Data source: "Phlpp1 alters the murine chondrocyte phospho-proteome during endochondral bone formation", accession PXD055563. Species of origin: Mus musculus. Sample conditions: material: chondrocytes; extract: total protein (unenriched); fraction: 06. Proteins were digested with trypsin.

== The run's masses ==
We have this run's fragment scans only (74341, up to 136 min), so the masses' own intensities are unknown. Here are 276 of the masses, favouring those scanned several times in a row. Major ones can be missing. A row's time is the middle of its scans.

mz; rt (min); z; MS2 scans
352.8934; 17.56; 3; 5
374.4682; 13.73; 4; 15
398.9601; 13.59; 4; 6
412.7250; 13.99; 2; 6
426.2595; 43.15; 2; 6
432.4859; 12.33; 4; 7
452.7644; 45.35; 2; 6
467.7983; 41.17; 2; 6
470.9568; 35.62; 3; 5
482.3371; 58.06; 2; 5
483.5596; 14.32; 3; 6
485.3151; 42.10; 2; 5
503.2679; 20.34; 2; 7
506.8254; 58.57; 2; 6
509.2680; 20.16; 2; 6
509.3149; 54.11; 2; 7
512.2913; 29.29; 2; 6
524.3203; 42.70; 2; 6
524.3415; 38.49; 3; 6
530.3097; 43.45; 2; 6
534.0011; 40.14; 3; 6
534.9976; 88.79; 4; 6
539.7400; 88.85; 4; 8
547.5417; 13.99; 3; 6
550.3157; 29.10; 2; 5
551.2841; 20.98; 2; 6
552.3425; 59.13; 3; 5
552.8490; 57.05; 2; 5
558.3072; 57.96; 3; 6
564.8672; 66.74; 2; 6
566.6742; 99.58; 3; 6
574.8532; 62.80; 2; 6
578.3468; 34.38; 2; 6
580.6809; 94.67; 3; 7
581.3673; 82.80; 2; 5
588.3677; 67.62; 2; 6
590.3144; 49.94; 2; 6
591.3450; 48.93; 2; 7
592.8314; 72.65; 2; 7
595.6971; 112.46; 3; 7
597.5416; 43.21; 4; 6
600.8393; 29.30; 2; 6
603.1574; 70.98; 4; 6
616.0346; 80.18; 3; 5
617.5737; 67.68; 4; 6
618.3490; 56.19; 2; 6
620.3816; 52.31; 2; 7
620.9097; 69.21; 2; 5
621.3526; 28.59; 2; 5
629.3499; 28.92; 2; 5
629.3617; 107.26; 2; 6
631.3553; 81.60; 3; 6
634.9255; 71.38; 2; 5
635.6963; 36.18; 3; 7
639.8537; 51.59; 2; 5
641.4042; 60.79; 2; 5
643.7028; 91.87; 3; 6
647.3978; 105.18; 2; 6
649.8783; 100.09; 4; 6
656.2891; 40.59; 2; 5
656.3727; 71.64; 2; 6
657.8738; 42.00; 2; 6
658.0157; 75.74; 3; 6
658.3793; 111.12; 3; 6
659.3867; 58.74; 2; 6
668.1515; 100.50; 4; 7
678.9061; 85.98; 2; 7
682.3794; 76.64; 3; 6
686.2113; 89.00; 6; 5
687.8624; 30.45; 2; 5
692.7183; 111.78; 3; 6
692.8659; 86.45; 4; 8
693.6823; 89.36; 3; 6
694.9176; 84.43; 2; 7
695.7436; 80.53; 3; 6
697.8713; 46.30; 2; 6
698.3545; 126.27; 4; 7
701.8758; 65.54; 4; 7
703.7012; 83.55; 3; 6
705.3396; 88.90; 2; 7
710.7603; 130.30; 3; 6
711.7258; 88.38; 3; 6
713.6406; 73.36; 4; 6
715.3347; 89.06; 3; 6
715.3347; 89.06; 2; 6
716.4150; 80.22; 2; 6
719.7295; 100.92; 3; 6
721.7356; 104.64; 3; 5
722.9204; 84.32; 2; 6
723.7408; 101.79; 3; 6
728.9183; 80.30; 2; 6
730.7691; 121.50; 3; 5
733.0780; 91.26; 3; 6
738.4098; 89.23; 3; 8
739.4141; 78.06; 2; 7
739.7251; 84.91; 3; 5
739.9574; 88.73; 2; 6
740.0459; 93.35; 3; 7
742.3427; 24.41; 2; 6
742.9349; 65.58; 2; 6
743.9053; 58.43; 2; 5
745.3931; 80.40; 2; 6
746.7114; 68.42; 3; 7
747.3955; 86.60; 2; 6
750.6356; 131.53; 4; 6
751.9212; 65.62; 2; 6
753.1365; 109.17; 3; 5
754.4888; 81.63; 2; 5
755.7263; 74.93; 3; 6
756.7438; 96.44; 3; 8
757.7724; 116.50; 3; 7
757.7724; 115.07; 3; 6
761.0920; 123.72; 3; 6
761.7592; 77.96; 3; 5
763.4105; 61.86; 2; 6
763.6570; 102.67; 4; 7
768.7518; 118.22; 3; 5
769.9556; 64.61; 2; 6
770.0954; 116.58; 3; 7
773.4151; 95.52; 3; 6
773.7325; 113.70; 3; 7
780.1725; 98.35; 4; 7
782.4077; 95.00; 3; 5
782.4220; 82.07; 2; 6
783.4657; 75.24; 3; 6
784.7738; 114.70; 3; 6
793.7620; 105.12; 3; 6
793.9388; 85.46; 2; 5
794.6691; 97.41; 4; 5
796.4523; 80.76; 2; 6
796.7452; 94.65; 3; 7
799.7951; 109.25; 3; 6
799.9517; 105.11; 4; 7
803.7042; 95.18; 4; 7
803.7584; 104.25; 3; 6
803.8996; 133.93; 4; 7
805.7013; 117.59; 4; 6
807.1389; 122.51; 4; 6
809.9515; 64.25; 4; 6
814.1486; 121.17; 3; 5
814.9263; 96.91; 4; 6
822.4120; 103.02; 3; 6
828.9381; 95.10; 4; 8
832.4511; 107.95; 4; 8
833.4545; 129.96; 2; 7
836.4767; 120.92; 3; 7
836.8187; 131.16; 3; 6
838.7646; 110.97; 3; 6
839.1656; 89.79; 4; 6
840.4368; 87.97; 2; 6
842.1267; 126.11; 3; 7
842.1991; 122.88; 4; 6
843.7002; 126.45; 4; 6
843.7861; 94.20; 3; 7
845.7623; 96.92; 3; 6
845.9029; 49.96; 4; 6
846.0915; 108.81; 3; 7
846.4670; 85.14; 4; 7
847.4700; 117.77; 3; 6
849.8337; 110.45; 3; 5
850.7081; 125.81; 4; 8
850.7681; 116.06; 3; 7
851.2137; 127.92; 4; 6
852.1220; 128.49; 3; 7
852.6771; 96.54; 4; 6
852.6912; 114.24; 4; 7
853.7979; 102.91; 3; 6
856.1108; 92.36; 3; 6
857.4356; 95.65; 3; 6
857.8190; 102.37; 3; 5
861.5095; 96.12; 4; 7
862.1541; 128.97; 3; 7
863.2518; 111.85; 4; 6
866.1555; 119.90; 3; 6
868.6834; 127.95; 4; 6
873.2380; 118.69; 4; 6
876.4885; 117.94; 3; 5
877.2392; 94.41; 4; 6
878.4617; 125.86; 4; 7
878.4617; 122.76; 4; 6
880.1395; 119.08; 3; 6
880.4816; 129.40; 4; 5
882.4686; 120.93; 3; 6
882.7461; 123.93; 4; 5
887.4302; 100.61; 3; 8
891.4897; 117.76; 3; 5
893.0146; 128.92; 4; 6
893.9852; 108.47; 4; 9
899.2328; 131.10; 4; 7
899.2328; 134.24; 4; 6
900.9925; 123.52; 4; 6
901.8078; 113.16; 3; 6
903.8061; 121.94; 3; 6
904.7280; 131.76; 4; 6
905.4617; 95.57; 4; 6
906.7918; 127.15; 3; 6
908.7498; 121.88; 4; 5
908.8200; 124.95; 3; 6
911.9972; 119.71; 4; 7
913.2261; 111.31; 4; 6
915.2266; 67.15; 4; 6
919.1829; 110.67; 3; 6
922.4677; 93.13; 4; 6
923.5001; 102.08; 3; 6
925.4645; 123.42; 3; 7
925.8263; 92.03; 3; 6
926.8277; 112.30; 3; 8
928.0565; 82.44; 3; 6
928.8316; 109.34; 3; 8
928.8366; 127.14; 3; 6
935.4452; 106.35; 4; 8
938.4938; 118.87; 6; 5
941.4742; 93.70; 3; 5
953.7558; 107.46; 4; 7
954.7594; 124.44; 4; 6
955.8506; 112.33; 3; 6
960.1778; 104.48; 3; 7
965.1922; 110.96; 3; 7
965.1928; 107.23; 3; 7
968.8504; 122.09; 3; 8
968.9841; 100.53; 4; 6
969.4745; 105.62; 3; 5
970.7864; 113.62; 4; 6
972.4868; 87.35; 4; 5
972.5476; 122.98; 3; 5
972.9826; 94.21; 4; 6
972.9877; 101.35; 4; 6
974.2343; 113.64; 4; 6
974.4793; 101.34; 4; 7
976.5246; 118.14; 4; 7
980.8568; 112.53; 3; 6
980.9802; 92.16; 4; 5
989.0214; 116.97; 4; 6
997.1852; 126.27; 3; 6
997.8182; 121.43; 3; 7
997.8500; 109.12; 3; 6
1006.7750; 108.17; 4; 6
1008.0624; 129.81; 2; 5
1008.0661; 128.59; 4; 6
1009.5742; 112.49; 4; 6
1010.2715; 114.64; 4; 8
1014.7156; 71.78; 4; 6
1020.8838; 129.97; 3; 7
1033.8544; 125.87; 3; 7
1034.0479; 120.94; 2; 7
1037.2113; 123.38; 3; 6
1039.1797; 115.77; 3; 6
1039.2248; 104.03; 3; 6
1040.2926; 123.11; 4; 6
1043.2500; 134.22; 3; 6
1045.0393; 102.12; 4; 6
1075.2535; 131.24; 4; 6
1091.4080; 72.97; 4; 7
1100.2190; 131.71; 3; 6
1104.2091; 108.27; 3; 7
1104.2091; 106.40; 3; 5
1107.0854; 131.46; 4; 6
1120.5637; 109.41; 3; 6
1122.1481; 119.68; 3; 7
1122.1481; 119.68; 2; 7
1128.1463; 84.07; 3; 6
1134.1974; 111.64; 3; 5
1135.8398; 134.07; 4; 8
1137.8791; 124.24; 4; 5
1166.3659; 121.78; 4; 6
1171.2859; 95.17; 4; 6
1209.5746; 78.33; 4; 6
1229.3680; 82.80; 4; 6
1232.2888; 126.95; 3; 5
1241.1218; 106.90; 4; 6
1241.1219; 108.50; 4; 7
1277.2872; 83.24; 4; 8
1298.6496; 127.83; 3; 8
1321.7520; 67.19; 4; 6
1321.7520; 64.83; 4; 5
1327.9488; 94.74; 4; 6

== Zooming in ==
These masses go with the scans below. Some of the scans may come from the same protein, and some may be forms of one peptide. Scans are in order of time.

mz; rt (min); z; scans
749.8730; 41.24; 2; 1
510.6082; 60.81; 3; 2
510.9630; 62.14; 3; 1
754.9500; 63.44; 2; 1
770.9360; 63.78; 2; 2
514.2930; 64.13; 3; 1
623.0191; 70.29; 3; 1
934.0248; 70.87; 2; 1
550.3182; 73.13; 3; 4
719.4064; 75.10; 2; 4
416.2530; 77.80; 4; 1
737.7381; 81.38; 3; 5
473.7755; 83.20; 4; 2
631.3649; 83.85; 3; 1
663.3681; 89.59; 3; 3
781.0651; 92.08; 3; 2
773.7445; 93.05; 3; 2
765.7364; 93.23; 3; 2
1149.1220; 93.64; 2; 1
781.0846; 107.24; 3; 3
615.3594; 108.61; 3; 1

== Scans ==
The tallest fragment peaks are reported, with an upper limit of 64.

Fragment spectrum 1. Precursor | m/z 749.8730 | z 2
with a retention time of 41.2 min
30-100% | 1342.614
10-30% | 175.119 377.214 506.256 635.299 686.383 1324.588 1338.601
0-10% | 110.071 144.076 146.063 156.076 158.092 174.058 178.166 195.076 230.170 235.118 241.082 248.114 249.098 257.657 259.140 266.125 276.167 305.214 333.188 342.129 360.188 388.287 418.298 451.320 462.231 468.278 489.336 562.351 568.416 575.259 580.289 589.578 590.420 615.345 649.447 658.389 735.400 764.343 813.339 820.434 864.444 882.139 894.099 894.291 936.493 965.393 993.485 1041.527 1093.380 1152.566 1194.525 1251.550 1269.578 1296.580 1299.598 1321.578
Fragment matches: 175.119: y1, 276.167: y2, 377.214: y3, 506.256: y4, 635.299: y5, 764.343: y6, 174.058: b1, 735.400: b3, 864.444: b4, 993.485: b5, 158.092: y1-17, 259.140: y2-17, 360.188: y3-17, 146.063: a1, 820.434: internal-EK(tmtpro)EE, 305.214: whole tag
Best match: (ac)-MEK(tmtpro)EEETTR
Confidence: very strong
Protein: AHNAK nucleoprotein (Ahnak, E9Q616)

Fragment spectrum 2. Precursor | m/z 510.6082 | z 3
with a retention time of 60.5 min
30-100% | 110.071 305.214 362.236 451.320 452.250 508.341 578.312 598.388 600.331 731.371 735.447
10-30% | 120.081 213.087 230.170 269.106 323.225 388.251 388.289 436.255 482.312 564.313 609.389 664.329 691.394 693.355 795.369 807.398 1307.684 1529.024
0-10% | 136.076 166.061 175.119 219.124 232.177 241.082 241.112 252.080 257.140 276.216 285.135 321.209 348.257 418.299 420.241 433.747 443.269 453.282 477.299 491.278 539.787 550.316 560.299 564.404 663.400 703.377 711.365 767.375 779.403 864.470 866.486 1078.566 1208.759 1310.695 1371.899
Fragment matches: 451.320: y1, 598.388: y2, 735.447: y3, 866.486: y4, 433.747: y4^2+, 1078.566: y6, 539.787: y6^2+, 452.250: b1, 664.329: b3, 795.369: b4, 600.331: b3-64, 731.371: b4-64, 767.375: a4, 110.071: Imm-H, 120.081: Imm-F, 305.214: whole tag
Best match: (tmtpro)-M(ox)PDMHFK(tmtpro)
Confidence: very strong
Protein: AHNAK nucleoprotein (Ahnak, E9Q616)

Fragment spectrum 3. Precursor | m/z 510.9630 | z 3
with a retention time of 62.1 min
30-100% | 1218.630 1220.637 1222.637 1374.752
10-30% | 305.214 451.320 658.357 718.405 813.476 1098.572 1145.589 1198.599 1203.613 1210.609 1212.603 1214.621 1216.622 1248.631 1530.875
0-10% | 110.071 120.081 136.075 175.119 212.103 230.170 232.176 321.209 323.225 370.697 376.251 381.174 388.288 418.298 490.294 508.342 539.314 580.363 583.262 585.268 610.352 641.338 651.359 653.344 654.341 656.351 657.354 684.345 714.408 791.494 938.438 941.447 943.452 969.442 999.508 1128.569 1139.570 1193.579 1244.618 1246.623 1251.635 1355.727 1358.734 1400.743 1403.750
Fragment matches: -
Best match: not identified

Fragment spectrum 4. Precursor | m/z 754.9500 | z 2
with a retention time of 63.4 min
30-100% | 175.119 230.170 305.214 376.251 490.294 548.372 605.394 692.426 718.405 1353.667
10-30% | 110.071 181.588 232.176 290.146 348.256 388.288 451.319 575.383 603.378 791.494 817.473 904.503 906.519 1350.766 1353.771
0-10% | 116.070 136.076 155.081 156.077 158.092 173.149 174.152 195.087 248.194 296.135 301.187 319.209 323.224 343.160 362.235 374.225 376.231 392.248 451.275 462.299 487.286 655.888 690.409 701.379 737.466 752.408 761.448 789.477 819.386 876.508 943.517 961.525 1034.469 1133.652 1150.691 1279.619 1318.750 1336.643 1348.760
Fragment matches: 451.319: y1, 548.372: y2, 605.394: y3, 692.426: y4, 791.494: y5, 906.519: y6, 1133.652: y8, 376.251: b1, 490.294: b2, 603.378: b3, 718.405: b4, 817.473: b5, 904.503: b6, 961.525: b7, 701.379: b4-17, 943.517: b7-18, 348.256: a1, 462.299: a2, 575.383: a3, 690.409: a4, 789.477: a5, 876.508: a6, 155.081: internal-GP, 343.160: internal-NID, 305.214: whole tag
Best match: (tmtpro)-ANIDVSGPK(tmtpro)
Confidence: very strong
Protein: AHNAK nucleoprotein (Ahnak, E9Q616)

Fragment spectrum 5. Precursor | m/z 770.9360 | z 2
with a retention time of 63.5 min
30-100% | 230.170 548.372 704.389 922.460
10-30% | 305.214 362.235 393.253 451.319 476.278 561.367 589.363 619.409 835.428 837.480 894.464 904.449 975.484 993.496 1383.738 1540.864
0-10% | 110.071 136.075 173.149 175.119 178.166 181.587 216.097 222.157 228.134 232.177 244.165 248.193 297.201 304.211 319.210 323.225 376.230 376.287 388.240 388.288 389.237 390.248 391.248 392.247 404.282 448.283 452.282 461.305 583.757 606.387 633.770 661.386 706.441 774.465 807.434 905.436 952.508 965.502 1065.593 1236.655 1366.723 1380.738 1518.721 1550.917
Fragment matches: 451.319: y1, 548.372: y2, 619.409: y3, 706.441: y4, 837.480: y5, 952.508: y6, 1065.593: y7, 362.235: b1, 476.278: b2, 589.363: b3, 704.389: b4, 835.428: b5, 922.460: b6, 993.496: b7, 904.449: b6-18, 905.436: b6-17, 975.484: b7-18, 448.283: a2, 561.367: a3, 807.434: a5, 894.464: a6, 965.502: a7, 1540.864: precursor, 228.134: internal-NL, 305.214: whole tag
Best match: (tmtpro)-GNLDMSAPK(tmtpro)
Confidence: very strong
Protein: AHNAK nucleoprotein (Ahnak, E9Q616)

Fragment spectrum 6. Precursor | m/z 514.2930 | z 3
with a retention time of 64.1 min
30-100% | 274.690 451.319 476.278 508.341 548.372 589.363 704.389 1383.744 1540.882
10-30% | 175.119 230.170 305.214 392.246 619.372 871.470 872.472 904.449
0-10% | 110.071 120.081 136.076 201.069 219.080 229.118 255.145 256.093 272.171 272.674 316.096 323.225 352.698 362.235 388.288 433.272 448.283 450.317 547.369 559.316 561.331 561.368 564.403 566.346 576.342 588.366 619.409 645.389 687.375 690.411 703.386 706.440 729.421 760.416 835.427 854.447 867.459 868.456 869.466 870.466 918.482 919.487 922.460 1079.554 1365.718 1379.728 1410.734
Same neutral mass as scan 5, at another charge. The peaks in common include that scan's b3, b4, b5, b6, y1, y2, y3 and y4.
Fragment matches: 451.319: y1, 548.372: y2, 274.690: y2^2+, 619.409: y3, 706.440: y4, 362.235: b1, 476.278: b2, 589.363: b3, 704.389: b4, 835.427: b5, 922.460: b6, 904.449: b6-18, 448.283: a2, 561.368: a3, 201.069: internal-MS-18, 219.080: internal-MS, 229.118: internal-LD, 305.214: whole tag
Best match: (tmtpro)-GNLDMSAPK(tmtpro)
Confidence: very strong
Protein: AHNAK nucleoprotein (Ahnak, E9Q616)

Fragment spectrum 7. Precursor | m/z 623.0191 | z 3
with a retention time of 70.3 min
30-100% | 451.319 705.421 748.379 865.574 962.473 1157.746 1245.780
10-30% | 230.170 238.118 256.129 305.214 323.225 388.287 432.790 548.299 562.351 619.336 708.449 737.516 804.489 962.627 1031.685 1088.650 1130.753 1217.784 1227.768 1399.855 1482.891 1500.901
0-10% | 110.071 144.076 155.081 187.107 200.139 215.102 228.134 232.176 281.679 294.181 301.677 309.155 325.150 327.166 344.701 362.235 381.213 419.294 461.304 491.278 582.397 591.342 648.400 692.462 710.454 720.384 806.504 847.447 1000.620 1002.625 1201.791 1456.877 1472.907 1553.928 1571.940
Fragment matches: 451.319: y1, 692.462: y3, 806.504: y4, 362.235: b1, 491.278: b2, 548.299: b3, 619.336: b4, 748.379: b5, 847.447: b6, 962.473: b7, 562.351: y2-17, 281.679: y2-17^2+, 591.342: a4, 720.384: a5, 305.214: whole tag
Best match: (tmtpro)-GEGAEVDVNLQK(tmtpro)
Confidence: very strong
Protein: AHNAK nucleoprotein (Ahnak, E9Q616)

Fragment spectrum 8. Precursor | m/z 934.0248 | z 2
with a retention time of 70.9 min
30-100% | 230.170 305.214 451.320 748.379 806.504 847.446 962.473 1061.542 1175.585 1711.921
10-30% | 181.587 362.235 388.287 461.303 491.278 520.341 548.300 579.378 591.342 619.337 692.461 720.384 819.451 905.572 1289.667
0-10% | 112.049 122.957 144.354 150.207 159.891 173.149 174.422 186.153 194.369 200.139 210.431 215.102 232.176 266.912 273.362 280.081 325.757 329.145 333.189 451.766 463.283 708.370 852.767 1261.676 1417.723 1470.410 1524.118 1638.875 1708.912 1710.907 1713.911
Same neutral mass as scan 7, at another charge. Recurring here: that scan's b3, b4, b5, b6, b7, y1, y3 and y4.
Fragment matches: 451.320: y1, 579.378: y2, 692.461: y3, 806.504: y4, 905.572: y5, 362.235: b1, 491.278: b2, 548.300: b3, 619.337: b4, 748.379: b5, 847.446: b6, 962.473: b7, 1061.542: b8, 1175.585: b9, 463.283: a2, 591.342: a4, 720.384: a5, 819.451: a6, 215.102: internal-VD, 329.145: internal-DVN, 305.214: whole tag
Best match: (tmtpro)-GEGAEVDVNLQK(tmtpro)
Confidence: very strong
Protein: AHNAK nucleoprotein (Ahnak, E9Q616)

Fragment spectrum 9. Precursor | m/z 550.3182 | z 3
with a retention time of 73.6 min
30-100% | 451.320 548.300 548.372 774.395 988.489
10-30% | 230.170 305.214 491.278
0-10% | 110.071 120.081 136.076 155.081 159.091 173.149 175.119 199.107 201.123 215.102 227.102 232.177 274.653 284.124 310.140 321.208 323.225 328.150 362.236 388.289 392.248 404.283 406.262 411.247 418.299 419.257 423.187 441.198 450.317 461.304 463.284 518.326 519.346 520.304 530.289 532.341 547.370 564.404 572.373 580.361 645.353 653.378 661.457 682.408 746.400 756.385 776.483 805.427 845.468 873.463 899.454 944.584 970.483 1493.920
Fragment matches: 451.320: y1, 548.372: y2, 661.457: y3, 776.483: y4, 362.236: b1, 491.278: b2, 548.300: b3, 645.353: b4, 774.395: b5, 873.463: b6, 988.489: b7, 530.289: b3-18, 756.385: b5-18, 970.483: b7-18, 463.284: a2, 520.304: a3, 746.400: a5, 845.468: a6, 155.081: internal-GP, 199.107: internal-PE-28, 215.102: internal-VD, 227.102: internal-PE, 284.124: internal-EGP, 441.198: internal-PEVD, 305.214: whole tag
Best match: (tmtpro)-GEGPEVDIPK(tmtpro)
Confidence: very strong
Protein: AHNAK nucleoprotein (Ahnak, E9Q616)

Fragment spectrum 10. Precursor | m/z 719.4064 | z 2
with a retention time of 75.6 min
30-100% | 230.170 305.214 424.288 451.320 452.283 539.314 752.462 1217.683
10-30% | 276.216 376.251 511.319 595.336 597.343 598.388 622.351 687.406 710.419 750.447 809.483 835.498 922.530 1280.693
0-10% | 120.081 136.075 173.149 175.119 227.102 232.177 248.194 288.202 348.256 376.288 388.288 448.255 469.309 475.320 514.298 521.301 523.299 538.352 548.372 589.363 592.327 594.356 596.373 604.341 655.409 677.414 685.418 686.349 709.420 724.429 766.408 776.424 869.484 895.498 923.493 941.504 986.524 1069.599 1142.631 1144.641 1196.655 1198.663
Fragment matches: 451.320: y1, 598.388: y2, 655.409: y3, 752.462: y4, 986.524: y6, 452.283: b1, 539.314: b2, 686.349: b3, 835.498: y5-64, 922.530: y6-64, 521.301: b2-18, 622.351: b3-64, 776.424: b5-64, 923.493: b6-64, 424.288: a1, 511.319: a2, 687.406: precursor-64^2+, 120.081: Imm-F, 305.214: whole tag
Best match: (tmtpro)-FSM(ox)PGFK(tmtpro)
Confidence: very strong
Protein: AHNAK nucleoprotein (Ahnak, E9Q616)

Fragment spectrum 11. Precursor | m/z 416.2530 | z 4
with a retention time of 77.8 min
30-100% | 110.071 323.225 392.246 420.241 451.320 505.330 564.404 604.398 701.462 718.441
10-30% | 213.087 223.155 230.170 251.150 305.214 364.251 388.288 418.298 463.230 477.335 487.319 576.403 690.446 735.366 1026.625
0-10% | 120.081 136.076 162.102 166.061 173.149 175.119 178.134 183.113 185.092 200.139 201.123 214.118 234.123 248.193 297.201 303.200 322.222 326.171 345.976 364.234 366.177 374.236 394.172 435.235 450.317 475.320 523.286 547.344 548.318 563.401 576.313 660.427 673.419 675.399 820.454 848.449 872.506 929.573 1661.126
Fragment matches: 451.320: y1, 564.404: y2, 701.462: y3, 929.573: y5, 1026.625: y6, 418.298: b1, 505.330: b2, 848.449: b5, 487.319: b2-18, 477.335: a2, 820.454: a5, 326.171: internal-PDL, 364.234: internal-LHL, 366.177: internal-DLH, 463.230: internal-PDLH, 576.313: internal-PDLHL, 110.071: Imm-H, 305.214: whole tag
Best match: (tmtpro)-ISMPDLHLK(tmtpro)
Confidence: very strong
Protein: AHNAK nucleoprotein (Ahnak, E9Q616)

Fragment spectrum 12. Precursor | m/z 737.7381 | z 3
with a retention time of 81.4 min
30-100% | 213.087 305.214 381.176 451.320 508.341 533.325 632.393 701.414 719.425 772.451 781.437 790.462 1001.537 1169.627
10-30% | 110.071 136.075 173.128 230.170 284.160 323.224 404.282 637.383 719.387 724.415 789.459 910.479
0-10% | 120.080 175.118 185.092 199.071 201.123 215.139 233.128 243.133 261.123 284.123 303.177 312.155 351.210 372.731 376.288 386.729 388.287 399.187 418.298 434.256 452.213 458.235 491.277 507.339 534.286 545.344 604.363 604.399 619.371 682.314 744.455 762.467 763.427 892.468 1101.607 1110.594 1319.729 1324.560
Fragment matches: 451.320: y1, 508.341: y2, 637.383: y3, 724.415: y4, 781.437: y5, 910.479: y6, 1110.594: y8, 404.282: b1, 533.325: b2, 632.393: b3, 719.425: b4, 790.462: b5, 1101.607: b8, 619.371: y3-18, 763.427: y5-18, 892.468: y6-18, 701.414: b4-18, 772.451: b5-18, 376.288: a1, 604.399: a3, 762.467: a5, 173.128: internal-SI-28, 185.092: internal-PD-28, 201.123: internal-SI, 213.087: internal-PD, 215.139: internal-IE-28, 243.133: internal-IE, 284.123: internal-APD, 312.155: internal-PDV, 399.187: internal-PDVS, 305.214: whole tag
Best match: (tmtpro)-VEVSAPDVSIEGSEGK(tmtpro)
Confidence: very strong
Protein: AHNAK nucleoprotein (Ahnak, E9Q616)

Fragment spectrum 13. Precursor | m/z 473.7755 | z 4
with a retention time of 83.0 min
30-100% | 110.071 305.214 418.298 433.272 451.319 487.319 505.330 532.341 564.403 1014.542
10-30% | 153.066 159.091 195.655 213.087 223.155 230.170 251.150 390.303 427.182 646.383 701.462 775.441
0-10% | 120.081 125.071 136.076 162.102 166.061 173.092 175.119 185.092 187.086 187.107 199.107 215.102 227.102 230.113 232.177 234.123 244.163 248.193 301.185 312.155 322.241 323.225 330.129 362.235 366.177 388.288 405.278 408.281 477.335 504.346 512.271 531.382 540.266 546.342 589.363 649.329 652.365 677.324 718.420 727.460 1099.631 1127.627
Fragment matches: 451.319: y1, 564.403: y2, 701.462: y3, 418.298: b1, 505.330: b2, 652.365: b3, 487.319: b2-18, 1014.542: b7-64, 1127.627: b8-64, 390.303: a1, 477.335: a2, 185.092: internal-PD-28, 187.107: internal-DV-28, 213.087: internal-PD, 215.102: internal-DV, 223.155: internal-LH-28, 251.150: internal-LH, 312.155: internal-PDV, 330.129: internal-DVD, 366.177: internal-DLH, 427.182: internal-PDVD, 540.266: internal-PDVDL, 677.324: internal-PDVDLH, 110.071: Imm-H, 305.214: whole tag
Best match: (tmtpro)-ISM(ox)PDVDLHIK(tmtpro)
Confidence: weak
Alternative assignments: (tmtpro)-ISM(ox)PDVDLHLK(tmtpro) (weak)
I/L variants: identical fragment masses.
Protein: AHNAK nucleoprotein (Ahnak, E9Q616)

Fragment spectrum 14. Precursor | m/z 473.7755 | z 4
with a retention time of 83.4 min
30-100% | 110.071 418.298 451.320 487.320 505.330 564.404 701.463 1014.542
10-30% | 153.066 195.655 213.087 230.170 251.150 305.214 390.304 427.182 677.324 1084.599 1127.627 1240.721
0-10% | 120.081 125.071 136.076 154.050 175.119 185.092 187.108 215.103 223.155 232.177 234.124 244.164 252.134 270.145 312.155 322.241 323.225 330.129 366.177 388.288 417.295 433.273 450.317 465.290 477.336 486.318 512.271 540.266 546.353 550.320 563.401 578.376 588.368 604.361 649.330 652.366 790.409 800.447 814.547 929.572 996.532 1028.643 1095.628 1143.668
Fragment matches: 451.320: y1, 564.404: y2, 701.463: y3, 814.547: y4, 929.572: y5, 465.290: y5^2+, 1028.643: y6, 1143.668: y7, 1240.721: y8, 418.298: b1, 505.330: b2, 652.366: b3, 487.320: b2-18, 588.368: b3-64, 800.447: b5-64, 1014.542: b7-64, 1127.627: b8-64, 390.304: a1, 477.336: a2, 185.092: internal-PD-28, 187.108: internal-DV-28, 213.087: internal-PD, 215.103: internal-DV, 223.155: internal-LH-28, 251.150: internal-LH, 312.155: internal-PDV, 330.129: internal-DVD, 366.177: internal-DLH, 427.182: internal-PDVD, 540.266: internal-PDVDL, 677.324: internal-PDVDLH, 110.071: Imm-H, 305.214: whole tag
Best match: (tmtpro)-ISM(ox)PDVDLHIK(tmtpro)
Confidence: weak
Alternative assignments: (tmtpro)-ISM(ox)PDVDLHLK(tmtpro) (weak)
I/L variants: identical fragment masses.
Protein: AHNAK nucleoprotein (Ahnak, E9Q616)

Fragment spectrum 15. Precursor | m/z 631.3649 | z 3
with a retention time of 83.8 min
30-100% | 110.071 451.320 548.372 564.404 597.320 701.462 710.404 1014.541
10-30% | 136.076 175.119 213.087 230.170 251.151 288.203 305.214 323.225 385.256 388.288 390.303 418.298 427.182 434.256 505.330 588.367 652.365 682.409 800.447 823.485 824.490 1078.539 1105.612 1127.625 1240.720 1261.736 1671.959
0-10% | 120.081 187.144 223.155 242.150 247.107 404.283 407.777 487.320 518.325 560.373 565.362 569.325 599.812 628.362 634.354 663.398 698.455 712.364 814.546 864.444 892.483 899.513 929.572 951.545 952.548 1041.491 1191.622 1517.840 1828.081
Fragment matches: 451.320: y1, 564.404: y2, 701.462: y3, 814.546: y4, 407.777: y4^2+, 929.572: y5, 1240.720: y8, 418.298: b1, 505.330: b2, 652.365: b3, 864.444: b5, 1078.539: b7, 1191.622: b8, 487.320: b2-18, 588.367: b3-64, 634.354: b3-18, 800.447: b5-64, 899.513: b6-64, 1014.541: b7-64, 1127.625: b8-64, 390.303: a1, 427.182: internal-PDVD, 110.071: Imm-H, 305.214: whole tag
Best match: (tmtpro)-ISM(ox)PDVDLHIK(tmtpro)
Confidence: weak
Alternative assignments: (tmtpro)-ISM(ox)PDVDLHLK(tmtpro) (weak)
I/L variants: identical fragment masses.
Protein: AHNAK nucleoprotein (Ahnak, E9Q616)
Probably mixed in: (tmtpro)-EYLLQYNDPK(tmtpro) (3+), giving 548.372: y2, 597.320: b2, 663.398: y3, 710.404: b3, 823.485: b4, 951.545: b5

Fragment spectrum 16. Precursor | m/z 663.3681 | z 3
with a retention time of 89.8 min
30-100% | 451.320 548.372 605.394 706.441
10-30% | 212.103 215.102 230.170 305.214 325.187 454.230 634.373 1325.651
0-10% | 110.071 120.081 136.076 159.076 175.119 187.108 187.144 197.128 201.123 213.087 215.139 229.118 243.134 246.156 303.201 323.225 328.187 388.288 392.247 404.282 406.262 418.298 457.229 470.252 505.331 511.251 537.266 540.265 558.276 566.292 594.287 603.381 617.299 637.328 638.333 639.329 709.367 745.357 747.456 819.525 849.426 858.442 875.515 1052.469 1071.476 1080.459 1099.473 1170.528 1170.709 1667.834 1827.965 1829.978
Fragment matches: 451.320: y1, 548.372: y2, 605.394: y3, 303.201: y3^2+, 706.441: y4, 819.525: y5, 215.102: b2, 328.187: b3, 457.229: b4, 558.276: b5, 540.265: b5-18, 187.108: a2, 159.076: internal-GT, 187.144: internal-TL-28, 197.128: internal-TL-18, 201.123: internal-DI-28, 212.103: internal-PN, 215.139: internal-TL, 229.118: internal-DI, 243.134: internal-IE, 325.187: internal-PNL, 454.230: internal-PNLE, 511.251: internal-PNLEG, 305.214: whole tag
Best match: VDIETPNLEGTLTGPK(tmtpro)
Confidence: very strong
Protein: AHNAK nucleoprotein (Ahnak, E9Q616)

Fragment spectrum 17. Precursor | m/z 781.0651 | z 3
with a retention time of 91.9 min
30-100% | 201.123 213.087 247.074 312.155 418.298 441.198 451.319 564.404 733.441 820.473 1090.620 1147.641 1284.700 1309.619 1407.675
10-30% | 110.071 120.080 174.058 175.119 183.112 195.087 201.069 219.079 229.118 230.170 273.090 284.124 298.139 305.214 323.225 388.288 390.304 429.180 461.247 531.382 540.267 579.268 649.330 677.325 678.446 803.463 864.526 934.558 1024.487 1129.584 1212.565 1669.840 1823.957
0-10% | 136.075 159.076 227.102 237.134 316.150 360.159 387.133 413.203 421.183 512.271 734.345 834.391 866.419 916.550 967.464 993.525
Fragment matches: 451.319: y1, 564.404: y2, 678.446: y3, 864.526: y4, 1090.620: y6, 1147.641: y7, 1284.700: y8, 1823.957: y13, 247.074: b2, 360.159: b3, 429.180: b4-18, 219.079: a2, 284.124: internal-APD, 298.139: internal-DIS-18, 312.155: internal-PDV, 316.150: internal-DIS, 421.183: internal-HGPE, 441.198: internal-PDVE, 540.267: internal-PDVEV, 677.325: internal-PDVEVH, 110.071: Imm-H, 305.214: whole tag
Best match: MDISAPDVEVHGPEWNLK(tmtpro)
Confidence: very strong
Protein: AHNAK nucleoprotein (Ahnak, E9Q616)

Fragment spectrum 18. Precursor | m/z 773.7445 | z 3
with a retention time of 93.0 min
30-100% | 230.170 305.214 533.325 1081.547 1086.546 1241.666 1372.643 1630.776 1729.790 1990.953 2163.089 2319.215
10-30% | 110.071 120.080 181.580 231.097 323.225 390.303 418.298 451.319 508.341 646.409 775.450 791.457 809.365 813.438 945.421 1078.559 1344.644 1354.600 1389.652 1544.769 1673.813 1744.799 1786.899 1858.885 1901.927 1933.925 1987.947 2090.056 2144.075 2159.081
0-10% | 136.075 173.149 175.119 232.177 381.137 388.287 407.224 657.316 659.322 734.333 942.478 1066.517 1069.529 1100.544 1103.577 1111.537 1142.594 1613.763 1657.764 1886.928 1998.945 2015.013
Fragment matches: 451.319: y1, 508.341: y2, 791.457: y5, 942.478: y6, 1142.594: y8, 1241.666: y9, 1544.769: y12, 1673.813: y13, 1786.899: y14, 1901.927: y15, 418.298: b1, 533.325: b2, 646.409: b3, 775.450: b4, 1078.559: b7, 390.303: a1, 2319.215: precursor, 305.214: whole tag
Best match: (tmtpro)-LDIETSDVSLEGPEGK(tmtpro), carrying a sodium ion in place of a proton (+21.982 Da) at an undetermined site
Confidence: strong
Protein: AHNAK nucleoprotein (Ahnak, E9Q616)

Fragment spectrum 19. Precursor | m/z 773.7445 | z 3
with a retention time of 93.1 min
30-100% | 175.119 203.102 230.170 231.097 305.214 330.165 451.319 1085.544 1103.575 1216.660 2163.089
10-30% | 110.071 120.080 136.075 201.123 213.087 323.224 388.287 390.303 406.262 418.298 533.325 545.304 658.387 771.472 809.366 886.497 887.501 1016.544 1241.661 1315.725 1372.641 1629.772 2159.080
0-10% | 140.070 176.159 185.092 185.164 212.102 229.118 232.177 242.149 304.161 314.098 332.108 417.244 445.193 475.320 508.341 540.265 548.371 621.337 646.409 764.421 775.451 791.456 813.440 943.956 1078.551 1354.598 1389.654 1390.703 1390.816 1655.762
Fragment matches: 451.319: y1, 508.341: y2, 791.456: y5, 1241.661: y9, 621.337: y9^2+, 418.298: b1, 533.325: b2, 646.409: b3, 775.451: b4, 1078.551: b7, 390.303: a1, 305.214: whole tag
Best match: (tmtpro)-LDIETSDVSLEGPEGK(tmtpro) with a sodium ion in place of a proton (+21.982 Da); the site is not settled
Confidence: weak
Protein: AHNAK nucleoprotein (Ahnak, E9Q616), if the peptide is right

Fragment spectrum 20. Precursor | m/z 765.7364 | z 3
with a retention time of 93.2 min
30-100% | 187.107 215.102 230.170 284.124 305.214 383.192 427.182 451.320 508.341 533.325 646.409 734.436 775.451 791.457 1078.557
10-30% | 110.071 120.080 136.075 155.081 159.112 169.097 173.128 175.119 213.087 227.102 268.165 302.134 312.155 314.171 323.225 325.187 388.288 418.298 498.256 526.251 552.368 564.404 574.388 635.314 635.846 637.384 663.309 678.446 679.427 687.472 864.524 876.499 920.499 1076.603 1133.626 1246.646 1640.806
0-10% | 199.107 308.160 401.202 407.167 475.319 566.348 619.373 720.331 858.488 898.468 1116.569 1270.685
Fragment matches: 451.320: y1, 564.404: y2, 678.446: y3, 864.524: y4, 1076.603: y6, 1133.626: y7, 1270.685: y8, 635.846: y8^2+, 898.468: y13^2+, 215.102: b2, 314.171: b3, 401.202: b4, 383.192: b4-18, 187.107: a2, 284.124: internal-DVS-18, 302.134: internal-DVS, 312.155: internal-VPD, 407.167: internal-HGPD, 427.182: internal-PDVD, 526.251: internal-PDVDV, 663.309: internal-PDVDVH, 110.071: Imm-H, 305.214: whole tag
Best match: VDVSVPDVDVHGPDWNLK(tmtpro)
Confidence: very strong
Protein: AHNAK nucleoprotein (Ahnak, E9Q616)

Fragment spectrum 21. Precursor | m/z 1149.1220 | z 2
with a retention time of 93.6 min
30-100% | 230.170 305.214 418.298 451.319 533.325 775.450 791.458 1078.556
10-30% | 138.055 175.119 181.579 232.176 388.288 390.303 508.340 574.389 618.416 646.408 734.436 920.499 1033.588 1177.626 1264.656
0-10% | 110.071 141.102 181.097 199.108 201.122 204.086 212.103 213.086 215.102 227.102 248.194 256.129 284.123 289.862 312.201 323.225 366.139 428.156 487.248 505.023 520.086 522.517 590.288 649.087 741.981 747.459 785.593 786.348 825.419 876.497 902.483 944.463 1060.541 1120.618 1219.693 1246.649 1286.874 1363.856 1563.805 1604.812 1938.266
Against scan 18, the neutral mass is about 21.98 Da lighter. Recurring here: scan 18's b1, b2, b3, b4, b7, y1, y2 and y5. Moved by the same mass: scan 18's y6 to 920.499, y8 to 1120.618, y9 to 1219.693.
Fragment matches: 451.319: y1, 508.340: y2, 734.436: y4, 791.458: y5, 920.499: y6, 1033.588: y7, 1120.618: y8, 1219.693: y9, 418.298: b1, 533.325: b2, 646.408: b3, 775.450: b4, 876.497: b5, 1078.556: b7, 1177.626: b8, 1264.656: b9, 1563.805: b12, 902.483: y6-18, 1060.541: b7-18, 1246.649: b9-18, 390.303: a1, 618.416: a3, 747.459: a4, 199.108: internal-PE-28, 201.122: internal-SL, 215.102: internal-DV, 227.102: internal-PE, 284.123: internal-EGP, 305.214: whole tag
Best match: (tmtpro)-LDIETSDVSLEGPEGK(tmtpro)
Confidence: very strong
Protein: AHNAK nucleoprotein (Ahnak, E9Q616)

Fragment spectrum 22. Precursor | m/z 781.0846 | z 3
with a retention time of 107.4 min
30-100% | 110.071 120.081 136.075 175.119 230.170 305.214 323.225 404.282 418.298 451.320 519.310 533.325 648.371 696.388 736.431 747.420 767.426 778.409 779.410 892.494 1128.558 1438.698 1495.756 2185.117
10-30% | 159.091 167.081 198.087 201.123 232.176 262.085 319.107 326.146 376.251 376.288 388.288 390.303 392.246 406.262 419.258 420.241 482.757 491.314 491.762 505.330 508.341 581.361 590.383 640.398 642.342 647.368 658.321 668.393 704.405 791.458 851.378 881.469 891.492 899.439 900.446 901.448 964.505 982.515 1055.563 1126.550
Fragment matches: 451.320: y1, 508.341: y2, 791.458: y5, 1055.563: y7, 642.342: y9^2+, 1495.756: y11, 404.282: b1, 519.310: b2, 747.420: b4, 376.288: a1, 491.314: a2, 305.214: whole tag
Best match: (tmtpro)-VDIDVPDLDIEGPEGK(tmtpro) with a sodium ion in place of a proton (+21.982 Da); the site is not settled
Confidence: strong
Protein: AHNAK nucleoprotein (Ahnak, E9Q616)

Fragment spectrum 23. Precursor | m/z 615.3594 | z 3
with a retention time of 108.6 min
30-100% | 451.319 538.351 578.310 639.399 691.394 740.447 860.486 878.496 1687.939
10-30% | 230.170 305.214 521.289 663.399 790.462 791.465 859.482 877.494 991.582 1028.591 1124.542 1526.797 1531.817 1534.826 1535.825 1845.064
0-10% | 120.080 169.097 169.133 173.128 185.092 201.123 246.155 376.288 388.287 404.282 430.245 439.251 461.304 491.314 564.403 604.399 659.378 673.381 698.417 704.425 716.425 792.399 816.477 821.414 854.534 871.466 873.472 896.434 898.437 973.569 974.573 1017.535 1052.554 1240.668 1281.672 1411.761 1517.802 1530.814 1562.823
Fragment matches: 451.319: y1, 564.403: y2, 1028.591: y6, 1240.668: y8, 404.282: b1, 491.314: b2, 604.399: b3, 816.477: b5, 1052.554: b7, 376.288: a1, 305.214: whole tag
Best match: (tmtpro)-VSLPDVDLDLK(tmtpro) plus a sodium ion in place of a proton (+21.982 Da), site not determined
Confidence: weak
Protein: AHNAK nucleoprotein (Ahnak, E9Q616), if the peptide is right

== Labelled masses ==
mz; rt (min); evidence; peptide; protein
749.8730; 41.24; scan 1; (ac)-MEK(tmtpro)EEETTR; Ahnak
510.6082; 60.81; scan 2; (tmtpro)-M(ox)PDMHFK(tmtpro); Ahnak
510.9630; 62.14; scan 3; unlabelled; -
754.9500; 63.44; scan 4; (tmtpro)-ANIDVSGPK(tmtpro); Ahnak
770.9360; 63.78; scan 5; (tmtpro)-GNLDMSAPK(tmtpro); Ahnak
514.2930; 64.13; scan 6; (tmtpro)-GNLDMSAPK(tmtpro); Ahnak
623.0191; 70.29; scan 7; (tmtpro)-GEGAEVDVNLQK(tmtpro); Ahnak
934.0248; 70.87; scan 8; (tmtpro)-GEGAEVDVNLQK(tmtpro); Ahnak
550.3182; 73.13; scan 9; (tmtpro)-GEGPEVDIPK(tmtpro); Ahnak
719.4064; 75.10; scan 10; (tmtpro)-FSM(ox)PGFK(tmtpro); Ahnak
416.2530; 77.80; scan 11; (tmtpro)-ISMPDLHLK(tmtpro); Ahnak
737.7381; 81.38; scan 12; (tmtpro)-VEVSAPDVSIEGSEGK(tmtpro); Ahnak
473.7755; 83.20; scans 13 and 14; (tmtpro)-ISM(ox)PDVDLHIK(tmtpro) (I or L uncertain); Ahnak
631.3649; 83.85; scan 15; (tmtpro)-ISM(ox)PDVDLHIK(tmtpro) (I or L uncertain); Ahnak
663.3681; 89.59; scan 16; VDIETPNLEGTLTGPK(tmtpro); Ahnak
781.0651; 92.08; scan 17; MDISAPDVEVHGPEWNLK(tmtpro); Ahnak
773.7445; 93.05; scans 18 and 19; (tmtpro)-LDIETSDVSLEGPEGK(tmtpro) with a sodium ion in place of a proton (+21.982 Da); the site is not settled; Ahnak
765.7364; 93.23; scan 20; VDVSVPDVDVHGPDWNLK(tmtpro); Ahnak
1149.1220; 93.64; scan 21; (tmtpro)-LDIETSDVSLEGPEGK(tmtpro); Ahnak
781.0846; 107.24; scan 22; (tmtpro)-VDIDVPDLDIEGPEGK(tmtpro) and a sodium ion in place of a proton (+21.982 Da), position not fixed by the fragments; Ahnak
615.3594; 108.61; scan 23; (tmtpro)-VSLPDVDLDLK(tmtpro) with a sodium ion in place of a proton (+21.982 Da) (unlocalised) (only a guess); Ahnak, if the peptide is right

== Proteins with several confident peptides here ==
- Scans 1, 2, 4, 5, 6, 7, 8, 9, 10, 11, 12, 13, 14, 15, 16, 17, 18, 20, 21 and 22: 15 peptides of AHNAK nucleoprotein (Ahnak, E9Q616). These scans cover residues 1-9, 547-562, 616-633, 698-708, 784-799, 979-996, 1082-1090, 1161-1176, 1184-1190, 1261-1267, 1320-1328, 1520-1538, 1644-1655 and 1860-1875 of its 5656 residues. Scans 19 and 23 may belong here too.